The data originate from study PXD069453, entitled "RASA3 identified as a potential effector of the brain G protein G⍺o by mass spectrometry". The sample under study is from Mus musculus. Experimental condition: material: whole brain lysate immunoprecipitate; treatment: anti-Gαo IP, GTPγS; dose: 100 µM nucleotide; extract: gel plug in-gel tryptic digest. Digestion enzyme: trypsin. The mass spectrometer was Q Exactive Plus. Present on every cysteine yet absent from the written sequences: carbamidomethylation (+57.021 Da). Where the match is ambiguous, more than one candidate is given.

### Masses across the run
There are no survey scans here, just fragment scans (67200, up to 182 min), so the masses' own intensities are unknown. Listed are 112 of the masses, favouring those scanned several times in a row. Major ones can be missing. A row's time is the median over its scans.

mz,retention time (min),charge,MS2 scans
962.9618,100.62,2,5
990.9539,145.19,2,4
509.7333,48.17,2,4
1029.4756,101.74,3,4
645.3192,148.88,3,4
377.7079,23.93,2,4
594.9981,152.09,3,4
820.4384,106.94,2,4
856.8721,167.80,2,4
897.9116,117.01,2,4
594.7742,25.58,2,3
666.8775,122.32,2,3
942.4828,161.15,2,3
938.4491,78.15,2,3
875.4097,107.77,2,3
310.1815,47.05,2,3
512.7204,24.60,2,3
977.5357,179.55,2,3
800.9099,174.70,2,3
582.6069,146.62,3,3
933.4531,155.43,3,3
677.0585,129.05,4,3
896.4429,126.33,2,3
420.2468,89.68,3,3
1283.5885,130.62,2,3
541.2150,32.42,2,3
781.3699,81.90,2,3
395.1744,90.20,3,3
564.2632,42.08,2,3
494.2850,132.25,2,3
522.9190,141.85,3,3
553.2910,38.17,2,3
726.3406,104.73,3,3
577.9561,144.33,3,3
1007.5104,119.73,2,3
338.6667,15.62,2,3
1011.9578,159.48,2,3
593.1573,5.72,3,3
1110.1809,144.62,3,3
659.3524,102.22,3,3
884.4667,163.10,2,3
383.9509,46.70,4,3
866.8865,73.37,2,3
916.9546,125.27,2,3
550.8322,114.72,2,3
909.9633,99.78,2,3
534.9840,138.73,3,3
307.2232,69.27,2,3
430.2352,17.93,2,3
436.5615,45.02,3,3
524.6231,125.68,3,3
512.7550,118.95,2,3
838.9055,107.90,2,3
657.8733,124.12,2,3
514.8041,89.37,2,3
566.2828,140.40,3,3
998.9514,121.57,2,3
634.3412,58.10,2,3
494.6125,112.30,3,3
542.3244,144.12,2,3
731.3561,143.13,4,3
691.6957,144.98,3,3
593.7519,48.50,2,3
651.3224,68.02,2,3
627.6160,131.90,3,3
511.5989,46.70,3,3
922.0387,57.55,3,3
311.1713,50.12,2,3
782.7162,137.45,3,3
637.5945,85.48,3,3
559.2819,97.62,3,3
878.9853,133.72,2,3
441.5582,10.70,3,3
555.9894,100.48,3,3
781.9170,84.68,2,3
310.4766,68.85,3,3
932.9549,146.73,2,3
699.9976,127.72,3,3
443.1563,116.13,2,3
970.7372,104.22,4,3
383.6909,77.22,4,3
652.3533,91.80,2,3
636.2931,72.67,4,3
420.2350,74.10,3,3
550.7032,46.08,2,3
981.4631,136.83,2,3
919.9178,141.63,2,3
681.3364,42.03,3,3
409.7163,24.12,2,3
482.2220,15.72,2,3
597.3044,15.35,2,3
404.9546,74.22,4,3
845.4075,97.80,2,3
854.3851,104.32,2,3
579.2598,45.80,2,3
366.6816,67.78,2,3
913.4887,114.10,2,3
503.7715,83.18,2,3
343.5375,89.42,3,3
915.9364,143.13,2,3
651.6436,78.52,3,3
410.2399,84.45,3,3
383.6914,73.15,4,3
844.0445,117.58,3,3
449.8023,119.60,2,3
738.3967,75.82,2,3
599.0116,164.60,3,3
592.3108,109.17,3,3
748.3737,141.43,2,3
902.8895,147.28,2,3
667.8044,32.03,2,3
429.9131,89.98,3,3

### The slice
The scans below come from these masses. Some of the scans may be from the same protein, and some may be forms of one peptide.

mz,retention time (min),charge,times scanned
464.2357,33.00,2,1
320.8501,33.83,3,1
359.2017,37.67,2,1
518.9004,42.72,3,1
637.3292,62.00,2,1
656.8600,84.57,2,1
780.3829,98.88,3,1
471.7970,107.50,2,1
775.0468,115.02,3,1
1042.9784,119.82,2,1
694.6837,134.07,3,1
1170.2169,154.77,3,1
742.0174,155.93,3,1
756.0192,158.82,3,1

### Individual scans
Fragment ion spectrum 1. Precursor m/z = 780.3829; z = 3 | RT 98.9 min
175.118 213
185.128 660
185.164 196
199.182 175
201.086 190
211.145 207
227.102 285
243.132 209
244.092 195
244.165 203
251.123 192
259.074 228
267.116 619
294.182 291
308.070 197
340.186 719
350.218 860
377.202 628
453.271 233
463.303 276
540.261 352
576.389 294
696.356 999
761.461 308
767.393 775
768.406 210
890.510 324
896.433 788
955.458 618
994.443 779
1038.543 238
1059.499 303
Labelled peaks: y_3 +TEK = 377.20 | y_4 +Y = 540.26 | y_6 +GV = 696.36 | y_7 +A = 767.39 | y_8 +E = 896.43 | y_9 +Y = 1059.50 | b_3 +VIH = 350.22 | b_4 +I = 463.30 | b_5 +I = 576.39 | b_7 +NA = 761.46 | b_8 +E = 890.51 | a_2 = 185.16 | int(AE) = 201.09 | int(EN) = 244.09
Sequence: VIHIINAEM(ox)ENYEAGVYTEK
Estimated confidence: 99%
Alternative assignments: none in contention

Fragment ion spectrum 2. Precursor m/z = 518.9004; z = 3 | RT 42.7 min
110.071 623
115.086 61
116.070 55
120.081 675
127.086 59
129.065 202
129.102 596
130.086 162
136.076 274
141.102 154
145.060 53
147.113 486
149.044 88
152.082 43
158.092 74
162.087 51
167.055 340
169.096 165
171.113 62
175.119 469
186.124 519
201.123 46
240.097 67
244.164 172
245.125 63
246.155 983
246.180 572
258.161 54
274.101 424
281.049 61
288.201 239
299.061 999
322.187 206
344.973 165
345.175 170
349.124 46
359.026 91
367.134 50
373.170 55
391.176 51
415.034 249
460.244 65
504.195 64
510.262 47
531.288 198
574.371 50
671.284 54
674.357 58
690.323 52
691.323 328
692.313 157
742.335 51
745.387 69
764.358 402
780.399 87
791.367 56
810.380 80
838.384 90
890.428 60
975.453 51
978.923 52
Labelled peaks: y_1 +R = 175.12 | y_2 +A = 246.16 | y_4 +VN(deam) = 460.24 | y_5 +A = 531.29 | y_6 +C = 691.32 | y_7 +F = 838.38 | y_8 +H = 975.45 | y_11(2+) +HDN = 671.28 | y_1-NH3 = 158.09 | b_8-NH3(2+) = 504.20 | a_2 = 186.12 | int(HDN) = 367.13 | imm H = 110.07 | imm F = 120.08
Sequence: NVHDNHFCAVN(deam)AR
Estimated confidence: 99%
Alternative assignments: none in contention

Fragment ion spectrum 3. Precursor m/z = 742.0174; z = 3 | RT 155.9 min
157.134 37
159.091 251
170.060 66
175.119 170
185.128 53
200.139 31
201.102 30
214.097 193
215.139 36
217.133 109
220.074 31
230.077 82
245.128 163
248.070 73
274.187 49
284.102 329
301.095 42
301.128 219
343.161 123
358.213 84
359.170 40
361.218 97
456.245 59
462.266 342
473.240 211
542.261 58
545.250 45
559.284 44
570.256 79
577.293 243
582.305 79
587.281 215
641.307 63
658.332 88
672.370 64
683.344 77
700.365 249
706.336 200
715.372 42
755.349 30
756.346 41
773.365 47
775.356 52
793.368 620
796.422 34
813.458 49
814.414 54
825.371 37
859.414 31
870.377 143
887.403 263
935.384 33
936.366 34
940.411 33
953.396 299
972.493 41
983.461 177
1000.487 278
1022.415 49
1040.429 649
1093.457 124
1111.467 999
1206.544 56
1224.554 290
Labelled peaks: y_1 +R = 175.12 | y_2 +V = 274.19 | y_3 +S = 361.22 | y_4 +T = 462.27 | y_5 +D = 577.29 | y_6 +E = 706.34 | y_7 +S = 793.37 | y_8 +C = 953.40 | y_9 +S = 1040.43 | y_10 +A = 1111.47 | y_11 +I = 1224.55 | b_2 +WN = 301.13 | b_4 +PF = 545.25 | b_5 +I = 658.33 | b_6 +D = 773.37 | b_7 +N = 887.40 | b_8 +I = 1000.49 | y_5-H2O = 559.28 | y_7-H2O = 775.36 | y_8-H2O = 935.38 | y_8-NH3 = 936.37 | y_9-H2O = 1022.42 | y_10-H2O = 1093.46 | y_11-H2O = 1206.54 | b_2-NH3 = 284.10 | b_5-NH3 = 641.31 | b_6-H2O = 755.35 | b_7-NH3 = 870.38 | b_8-NH3 = 983.46 | a_7 = 859.41 | a_8 = 972.49 | int(IA-CO) = 157.13 | int(IA) = 185.13 | int(PF-CO) = 217.13 | int(SC-CO) = 220.07 | int(DN) = 230.08 | int(PF) = 245.13 | int(SC) = 248.07 | int(IDN) = 343.16 | int(PFI) = 358.21 | int(NPF) = 359.17 | int(IDNI) = 456.25 | int(PFID) = 473.24 | int(PFIDN) = 587.28 | int(PFIDNI) = 700.37 | imm W = 159.09
Sequence: WNPFIDNIIASCSEDTSVR
Estimated confidence: 99%
Alternative assignments: none in contention

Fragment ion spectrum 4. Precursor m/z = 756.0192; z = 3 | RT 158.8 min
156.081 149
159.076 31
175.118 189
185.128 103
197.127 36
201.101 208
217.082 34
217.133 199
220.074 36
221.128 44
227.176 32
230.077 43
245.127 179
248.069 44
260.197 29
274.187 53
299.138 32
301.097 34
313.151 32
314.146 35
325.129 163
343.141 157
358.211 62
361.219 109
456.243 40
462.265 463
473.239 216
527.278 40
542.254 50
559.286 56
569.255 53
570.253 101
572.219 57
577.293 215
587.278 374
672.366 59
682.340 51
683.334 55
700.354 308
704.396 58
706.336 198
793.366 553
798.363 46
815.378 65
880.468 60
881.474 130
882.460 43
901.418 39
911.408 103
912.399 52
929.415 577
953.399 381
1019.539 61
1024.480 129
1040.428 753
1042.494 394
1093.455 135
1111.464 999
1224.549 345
Relative to scan 3, this peptide measures about 42.01 Da heavier. The peaks in common include scan 3's y_4, y_5, y_6, y_7, y_8, y_9, y_10 and y_11. Moved by the same mass: scan 3's b_2 to 343.14, b_6 to 815.38, b_7 to 929.42, b_8 to 1042.49.
Labelled peaks: y_1 +R = 175.12 | y_2 +V = 274.19 | y_3 +S = 361.22 | y_4 +T = 462.27 | y_5 +D = 577.29 | y_6 +E = 706.34 | y_7 +S = 793.37 | y_8 +C = 953.40 | y_9 +S = 1040.43 | y_10 +A = 1111.46 | y_11 +I = 1224.55 | b_2 +(ac)-WN = 343.14 | b_6 = 815.38 | b_7 +N = 929.42 | b_8 +I = 1042.49 | y_5-H2O = 559.29 | y_10-H2O = 1093.46 | b_2-H2O = 325.13 | b_4-H2O = 569.26 | b_5-H2O = 682.34 | b_7-H2O = 911.41 | b_8-H2O = 1024.48 | a_1 = 201.10 | a_7 = 901.42 | int(AS) = 159.08 | int(IA) = 185.13 | int(SE) = 217.08 | int(PF-CO) = 217.13 | int(SC-CO) = 220.07 | int(II) = 227.18 | int(DN) = 230.08 | int(PF) = 245.13 | int(SC) = 248.07 | int(PFI) = 358.21 | int(IDNI) = 456.24 | int(PFID) = 473.24 | int(PFIDN) = 587.28
Sequence: (ac)-WNPFIDNIIASCSEDTSVR
Estimated confidence: 90%
Alternative assignments: none in contention

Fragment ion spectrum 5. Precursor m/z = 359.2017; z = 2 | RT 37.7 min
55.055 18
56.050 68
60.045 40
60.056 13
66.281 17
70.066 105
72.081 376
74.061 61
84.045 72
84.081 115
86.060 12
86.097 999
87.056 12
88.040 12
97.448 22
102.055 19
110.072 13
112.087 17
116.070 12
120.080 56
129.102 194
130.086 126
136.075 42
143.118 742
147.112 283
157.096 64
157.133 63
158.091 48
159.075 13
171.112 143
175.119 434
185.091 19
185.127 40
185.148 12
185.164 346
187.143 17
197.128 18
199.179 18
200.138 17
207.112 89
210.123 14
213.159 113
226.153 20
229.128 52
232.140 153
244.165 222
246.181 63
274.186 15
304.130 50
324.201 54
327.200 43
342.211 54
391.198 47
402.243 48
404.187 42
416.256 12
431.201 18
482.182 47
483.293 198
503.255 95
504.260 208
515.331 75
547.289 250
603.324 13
Labelled peaks: y_1 +K = 147.11 | y_2 +P = 244.17 | y_3 +M(ox) = 391.20 | y_5 +GV = 547.29 | b_2 +GL = 171.11 | b_4 +GV = 327.20 | y_1-H2O = 129.10 | y_1-NH3 = 130.09 | y_2-H2O = 226.15 | y_5-CH4SO = 483.29 | b_3-H2O = 210.12 | a_2 = 143.12 | a_3 = 200.14 | int(GV) = 157.10 | int(GVM(ox)) = 304.13 | imm P = 70.07 | imm V = 72.08 | imm K-NH3 = 84.08 | imm L/I = 86.10
Sequence: GLGVM(ox)PK
Estimated confidence: 90%
Alternative assignments: none in contention

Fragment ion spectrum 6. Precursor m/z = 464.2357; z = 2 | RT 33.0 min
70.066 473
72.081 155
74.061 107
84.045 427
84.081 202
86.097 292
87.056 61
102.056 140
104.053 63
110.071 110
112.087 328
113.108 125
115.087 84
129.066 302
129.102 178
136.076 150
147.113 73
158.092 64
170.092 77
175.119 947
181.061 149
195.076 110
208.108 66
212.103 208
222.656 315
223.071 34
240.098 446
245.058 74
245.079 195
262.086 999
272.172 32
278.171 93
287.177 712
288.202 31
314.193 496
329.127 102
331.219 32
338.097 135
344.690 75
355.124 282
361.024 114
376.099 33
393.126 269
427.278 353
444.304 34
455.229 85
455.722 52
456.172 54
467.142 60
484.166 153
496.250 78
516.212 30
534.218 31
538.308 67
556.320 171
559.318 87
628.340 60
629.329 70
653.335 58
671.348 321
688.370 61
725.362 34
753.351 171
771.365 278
Labelled peaks: y_1 +R = 175.12 | y_2 +R = 331.22 | y_3 +I = 444.30 | y_4(2+) +E = 287.18 | y_5 +D = 688.37 | y_5(2+) = 344.69 | b_2 +(pyro)-QQ = 240.10 | b_3 +D = 355.12 | b_4 +E = 484.17 | b_6 +IR = 753.35 | y_1-NH3 = 158.09 | y_2-NH3 = 314.19 | y_3-NH3 = 427.28 | y_4-NH3 = 556.32 | y_4-H2O(2+) = 278.17 | y_5-NH3 = 671.35 | b_2-NH3 = 223.07 | b_3-NH3 = 338.10 | b_4-NH3 = 467.14 | a_1 = 84.05 | a_2 = 212.10 | a_4 = 456.17 | a_6 = 725.36 | parent-H2O(2+) = 455.23 | parent-NH3(2+) = 455.72 | int(DE) = 245.08 | imm L/I = 86.10 | imm E = 102.06 | imm R-NH3 = 112.09
Sequence: (pyro)-QQDEIRR
Estimated confidence: 99%
Alternative assignments: none in contention

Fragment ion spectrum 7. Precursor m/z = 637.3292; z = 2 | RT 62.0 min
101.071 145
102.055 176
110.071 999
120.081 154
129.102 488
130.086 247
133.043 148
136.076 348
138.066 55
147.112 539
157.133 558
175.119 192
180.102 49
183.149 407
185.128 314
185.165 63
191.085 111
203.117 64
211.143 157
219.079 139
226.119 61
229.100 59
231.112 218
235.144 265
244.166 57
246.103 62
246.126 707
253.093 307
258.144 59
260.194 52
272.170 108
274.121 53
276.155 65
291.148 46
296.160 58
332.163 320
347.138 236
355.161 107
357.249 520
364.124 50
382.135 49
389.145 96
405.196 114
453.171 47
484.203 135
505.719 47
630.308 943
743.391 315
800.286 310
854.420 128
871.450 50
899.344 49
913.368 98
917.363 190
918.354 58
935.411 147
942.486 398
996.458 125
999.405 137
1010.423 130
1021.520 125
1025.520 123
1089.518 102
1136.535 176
Labelled peaks: y_1 +K = 147.11 | y_2 +E = 276.16 | y_3 +E = 405.20 | y_5 +PQ = 630.31 | y_6 +L = 743.39 | y_7 +Q = 871.45 | y_8 +A = 942.49 | y_9 +M(ox) = 1089.52 | b_2 +AI = 185.13 | b_3 +M(ox) = 332.16 | y_1-H2O = 129.10 | y_1-NH3 = 130.09 | y_2-H2O = 258.14 | y_7-NH3 = 854.42 | y_9-CH4SO = 1025.52 | a_2 = 157.13 | int(M(ox)AQ) = 347.14 | int(PQE) = 355.16 | int(PQEE) = 484.20 | imm Q = 101.07 | imm E = 102.06
Sequence: AIM(ox)AQLPQEEK
Estimated confidence: 99%
Alternative assignments: none in contention

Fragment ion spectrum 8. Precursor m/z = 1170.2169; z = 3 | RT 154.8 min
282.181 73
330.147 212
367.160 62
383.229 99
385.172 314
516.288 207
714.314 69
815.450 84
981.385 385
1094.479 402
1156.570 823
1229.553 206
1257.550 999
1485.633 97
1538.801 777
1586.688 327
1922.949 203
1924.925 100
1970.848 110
Labelled peaks: y_5 = 516.29 | y_7 +WL = 815.45 | y_10 +PDE = 1156.57 | y_14 = 1538.80 | y_18 = 1922.95 | b_8 = 981.39 | b_9 +I = 1094.48 | b_10 +Y = 1257.55 | b_12 +PM = 1485.63 | b_13 +T = 1586.69 | b_17 = 1970.85 | a_10 = 1229.55 | int(PAL) = 282.18 | int(PMT) = 330.15 | int(PALT) = 383.23 | int(PGTE) = 385.17
Sequence: RSDSYQEDIYPMTPGTEPALTPDEWLGGINR
Estimated confidence: 90%
Alternative assignments: none in contention

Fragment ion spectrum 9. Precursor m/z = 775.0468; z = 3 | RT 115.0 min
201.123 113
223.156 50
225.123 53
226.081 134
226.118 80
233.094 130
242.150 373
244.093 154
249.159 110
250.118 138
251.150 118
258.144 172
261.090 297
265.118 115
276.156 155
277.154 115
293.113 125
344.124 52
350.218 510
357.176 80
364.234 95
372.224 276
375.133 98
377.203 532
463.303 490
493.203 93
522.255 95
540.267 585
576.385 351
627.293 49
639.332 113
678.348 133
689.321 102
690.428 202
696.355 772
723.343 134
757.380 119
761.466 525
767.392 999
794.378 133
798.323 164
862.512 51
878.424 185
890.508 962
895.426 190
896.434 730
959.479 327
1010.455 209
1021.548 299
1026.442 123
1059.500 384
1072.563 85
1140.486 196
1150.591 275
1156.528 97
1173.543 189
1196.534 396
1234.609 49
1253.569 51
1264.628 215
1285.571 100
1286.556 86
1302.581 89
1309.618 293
Compared with scan 1, the neutral mass is about 16.01 Da lighter. The peaks in common include that scan's b_7, b_8, y_3, y_4, y_6, y_7, y_8 and y_9.
Labelled peaks: y_2 +EK = 276.16 | y_3 +T = 377.20 | y_4 +Y = 540.27 | y_5 +V = 639.33 | y_6 +G = 696.36 | y_7 +A = 767.39 | y_8 +E = 896.43 | y_9 +Y = 1059.50 | y_10 +N = 1173.54 | y_11 +E = 1302.58 | b_3 +VIH = 350.22 | b_4 +I = 463.30 | b_5 +I = 576.39 | b_6 +N = 690.43 | b_7 +A = 761.47 | b_8 +E = 890.51 | b_9 +M = 1021.55 | b_10 +E = 1150.59 | b_11 +N = 1264.63 | y_2-H2O = 258.14 | y_4-H2O = 522.26 | y_6-H2O = 678.35 | y_8-H2O = 878.42 | a_8 = 862.51 | int(IH-CO) = 223.16 | int(EN-H2O) = 226.08 | int(EM-CO) = 233.09 | int(EN) = 244.09 | int(IH) = 251.15 | int(EM) = 261.09 | int(YT) = 265.12 | int(YE) = 293.11 | int(EAGV) = 357.18 | int(IHI) = 364.23 | int(MEN) = 375.13
Sequence: VIHIINAEMENYEAGVYTEK
Estimated confidence: 99%
Alternative assignments: none in contention

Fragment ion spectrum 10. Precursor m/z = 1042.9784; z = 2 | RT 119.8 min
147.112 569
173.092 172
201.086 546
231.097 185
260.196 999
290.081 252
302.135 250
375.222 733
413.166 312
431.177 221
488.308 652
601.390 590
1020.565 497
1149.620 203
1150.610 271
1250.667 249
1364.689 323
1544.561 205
Labelled peaks: no assignments
Sequence: no peptide assigned

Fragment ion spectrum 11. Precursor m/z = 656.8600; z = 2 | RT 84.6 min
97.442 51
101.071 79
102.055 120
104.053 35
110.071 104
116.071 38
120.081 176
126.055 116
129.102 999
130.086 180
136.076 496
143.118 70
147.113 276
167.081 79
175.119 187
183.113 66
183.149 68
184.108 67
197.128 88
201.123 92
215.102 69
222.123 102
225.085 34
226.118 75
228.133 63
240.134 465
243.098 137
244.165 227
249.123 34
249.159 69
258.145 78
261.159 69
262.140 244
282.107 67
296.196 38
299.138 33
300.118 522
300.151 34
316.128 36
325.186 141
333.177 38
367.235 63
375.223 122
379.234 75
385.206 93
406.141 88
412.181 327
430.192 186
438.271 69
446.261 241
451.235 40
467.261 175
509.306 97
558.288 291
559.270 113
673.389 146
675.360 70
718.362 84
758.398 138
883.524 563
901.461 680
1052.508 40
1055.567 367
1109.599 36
Labelled peaks: y_1 +K = 147.11 | y_2 +D = 262.14 | y_3 +I = 375.22 | y_4 +A = 446.26 | y_6 +NI = 673.39 | y_8 +PL = 883.52 | y_10 +GD = 1055.57 | b_2 +EK = 258.15 | b_4 +GD = 430.19 | y_1-H2O = 129.10 | y_1-NH3 = 130.09 | b_2-H2O = 240.13 | b_4-H2O = 412.18 | a_1 = 102.06 | int(PLN) = 325.19 | int(PLNI) = 438.27 | int(PLNIA) = 509.31
Sequence: EKGDPLNIAIDK
Estimated confidence: 99%
Alternative assignments: none in contention

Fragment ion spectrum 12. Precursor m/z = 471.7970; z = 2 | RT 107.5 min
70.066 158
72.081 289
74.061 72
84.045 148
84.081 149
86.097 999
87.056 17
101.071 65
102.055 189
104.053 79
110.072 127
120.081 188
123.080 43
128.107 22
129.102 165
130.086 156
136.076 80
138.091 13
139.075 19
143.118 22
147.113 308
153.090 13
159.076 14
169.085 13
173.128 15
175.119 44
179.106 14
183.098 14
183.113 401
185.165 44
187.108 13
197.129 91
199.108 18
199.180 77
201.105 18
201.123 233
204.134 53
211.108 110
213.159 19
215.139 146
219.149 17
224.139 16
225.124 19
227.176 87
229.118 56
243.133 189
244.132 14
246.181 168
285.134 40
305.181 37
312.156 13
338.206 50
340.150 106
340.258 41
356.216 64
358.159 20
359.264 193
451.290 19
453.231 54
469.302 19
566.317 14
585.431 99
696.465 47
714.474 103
Labelled peaks: y_1 +K = 147.11 | y_2 +V = 246.18 | y_3 +L = 359.26 | y_5 +LI = 585.43 | y_6 +E = 714.47 | b_2 +EV = 229.12 | b_3 +E = 358.16 | y_1-H2O = 129.10 | y_1-NH3 = 130.09 | y_6-H2O = 696.47 | b_2-H2O = 211.11 | b_3-H2O = 340.15 | b_4-H2O = 453.23 | b_5-H2O = 566.32 | a_1 = 102.06 | a_2 = 201.12 | int(LV-CO) = 185.17 | int(LI-CO) = 199.18 | int(LV) = 213.16 | int(EL-CO) = 215.14 | int(EL-H2O) = 225.12 | int(LI) = 227.18 | int(EL) = 243.13 | int(ELI-H2O) = 338.21 | int(LIL) = 340.26 | int(ELI) = 356.22 | int(ELIL) = 469.30 | imm V = 72.08 | imm E-H2O = 84.05 | imm K-NH3 = 84.08 | imm L/I = 86.10
Sequence: EVELILVK
Estimated confidence: 70%
Alternative assignments: none in contention

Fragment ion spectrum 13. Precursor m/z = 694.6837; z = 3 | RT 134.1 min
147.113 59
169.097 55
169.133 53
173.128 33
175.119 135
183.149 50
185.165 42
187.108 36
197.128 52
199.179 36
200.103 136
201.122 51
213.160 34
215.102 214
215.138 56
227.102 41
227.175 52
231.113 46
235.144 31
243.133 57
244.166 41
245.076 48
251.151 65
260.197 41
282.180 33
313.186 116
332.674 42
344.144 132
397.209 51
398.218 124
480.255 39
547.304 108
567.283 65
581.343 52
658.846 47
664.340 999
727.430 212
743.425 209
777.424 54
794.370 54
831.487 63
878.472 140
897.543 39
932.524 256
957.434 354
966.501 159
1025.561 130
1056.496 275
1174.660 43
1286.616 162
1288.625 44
Labelled peaks: y_1 +R = 175.12 | y_4 +AYA = 480.26 | y_5 +S = 567.28 | y_6 +P = 664.34 | y_6(2+) = 332.67 | y_7 +L = 777.42 | y_8 +T = 878.47 | b_2 +LL = 227.18 | b_7 = 794.37 | b_8 +Y = 957.43 | b_9 +V = 1056.50 | a_2 = 199.18 | int(TL-H2O) = 197.13 | int(TL) = 215.14
Sequence: LLDHGEEYVFTLPSAYAR with an M+1 precursor
Estimated confidence: 99%
Alternative assignments: none in contention

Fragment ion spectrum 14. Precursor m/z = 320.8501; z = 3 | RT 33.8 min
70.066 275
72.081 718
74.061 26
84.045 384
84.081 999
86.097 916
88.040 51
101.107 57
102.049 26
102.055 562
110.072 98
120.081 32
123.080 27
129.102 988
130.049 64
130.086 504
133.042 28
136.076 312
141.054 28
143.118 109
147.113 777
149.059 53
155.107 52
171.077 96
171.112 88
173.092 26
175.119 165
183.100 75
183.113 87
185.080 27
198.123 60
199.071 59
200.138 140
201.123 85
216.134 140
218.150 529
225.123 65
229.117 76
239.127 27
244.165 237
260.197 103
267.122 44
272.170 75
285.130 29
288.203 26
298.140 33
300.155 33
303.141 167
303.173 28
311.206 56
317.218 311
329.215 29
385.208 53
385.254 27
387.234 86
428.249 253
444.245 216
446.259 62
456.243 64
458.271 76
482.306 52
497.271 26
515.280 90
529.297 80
Labelled peaks: y_1 +K = 147.11 | y_1(2+) = 74.06 | y_2 +A = 218.15 | y_3 +V = 317.22 | y_4 +E = 446.26 | b_2 +SK = 216.13 | b_3 +L = 329.22 | b_4 +D = 444.25 | b_5 +A = 515.28 | y_1-H2O = 129.10 | y_1-NH3 = 130.09 | y_2-H2O = 200.14 | y_2-NH3 = 201.12 | y_4-H2O = 428.25 | b_2-H2O = 198.12 | b_3-H2O = 311.21 | b_5-H2O = 497.27 | int(VA-CO) = 143.12 | int(VA) = 171.11 | int(LD) = 229.12 | int(LDA) = 300.16 | imm V = 72.08 | imm E-H2O = 84.05 | imm K-NH3 = 84.08 | imm L/I = 86.10 | imm D = 88.04 | imm K = 101.11 | imm E = 102.06
Sequence: SKLDAEVAK
Estimated confidence: 99%
Alternative assignments: none in contention

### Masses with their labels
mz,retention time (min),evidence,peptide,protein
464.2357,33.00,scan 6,(pyro)-QQDEIRR,Coro2b
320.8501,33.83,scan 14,SKLDAEVAK,Ctnna2
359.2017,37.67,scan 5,GLGVM(ox)PK,Coro2b
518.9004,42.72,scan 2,NVHDNHFCAVN(deam)AR,Coro2b
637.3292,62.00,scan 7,AIM(ox)AQLPQEEK,Ctnna2
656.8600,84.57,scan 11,EKGDPLNIAIDK,Ctnna2
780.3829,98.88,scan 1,VIHIINAEM(ox)ENYEAGVYTEK,Ctnna2
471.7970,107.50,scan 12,EVELILVK (uncertain),"Slc6a3, if the peptide is right"
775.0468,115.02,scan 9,VIHIINAEMENYEAGVYTEK,Ctnna2
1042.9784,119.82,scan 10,unlabelled,-
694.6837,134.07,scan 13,LLDHGEEYVFTLPSAYAR with an M+1 precursor,Osbpl10
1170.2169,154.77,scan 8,RSDSYQEDIYPMTPGTEPALTPDEWLGGINR,Coro2b
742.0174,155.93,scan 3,WNPFIDNIIASCSEDTSVR,Coro2b
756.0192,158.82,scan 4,(ac)-WNPFIDNIIASCSEDTSVR,Coro2b

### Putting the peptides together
- Scans 1, 7, 9, 11 and 14: 4 peptides of Catenin alpha-2 (Ctnna2, Q61301). These scans cover residues 357-368, 550-569, 670-680 and 695-703 of its 953 residues.
- Scans 2, 3, 4, 5, 6 and 8: 5 peptides of Coronin-2B (Coro2b, Q8BH44). These scans cover residues 39-51, 95-113, 321-327, 360-390 and 445-451 of its 480 residues.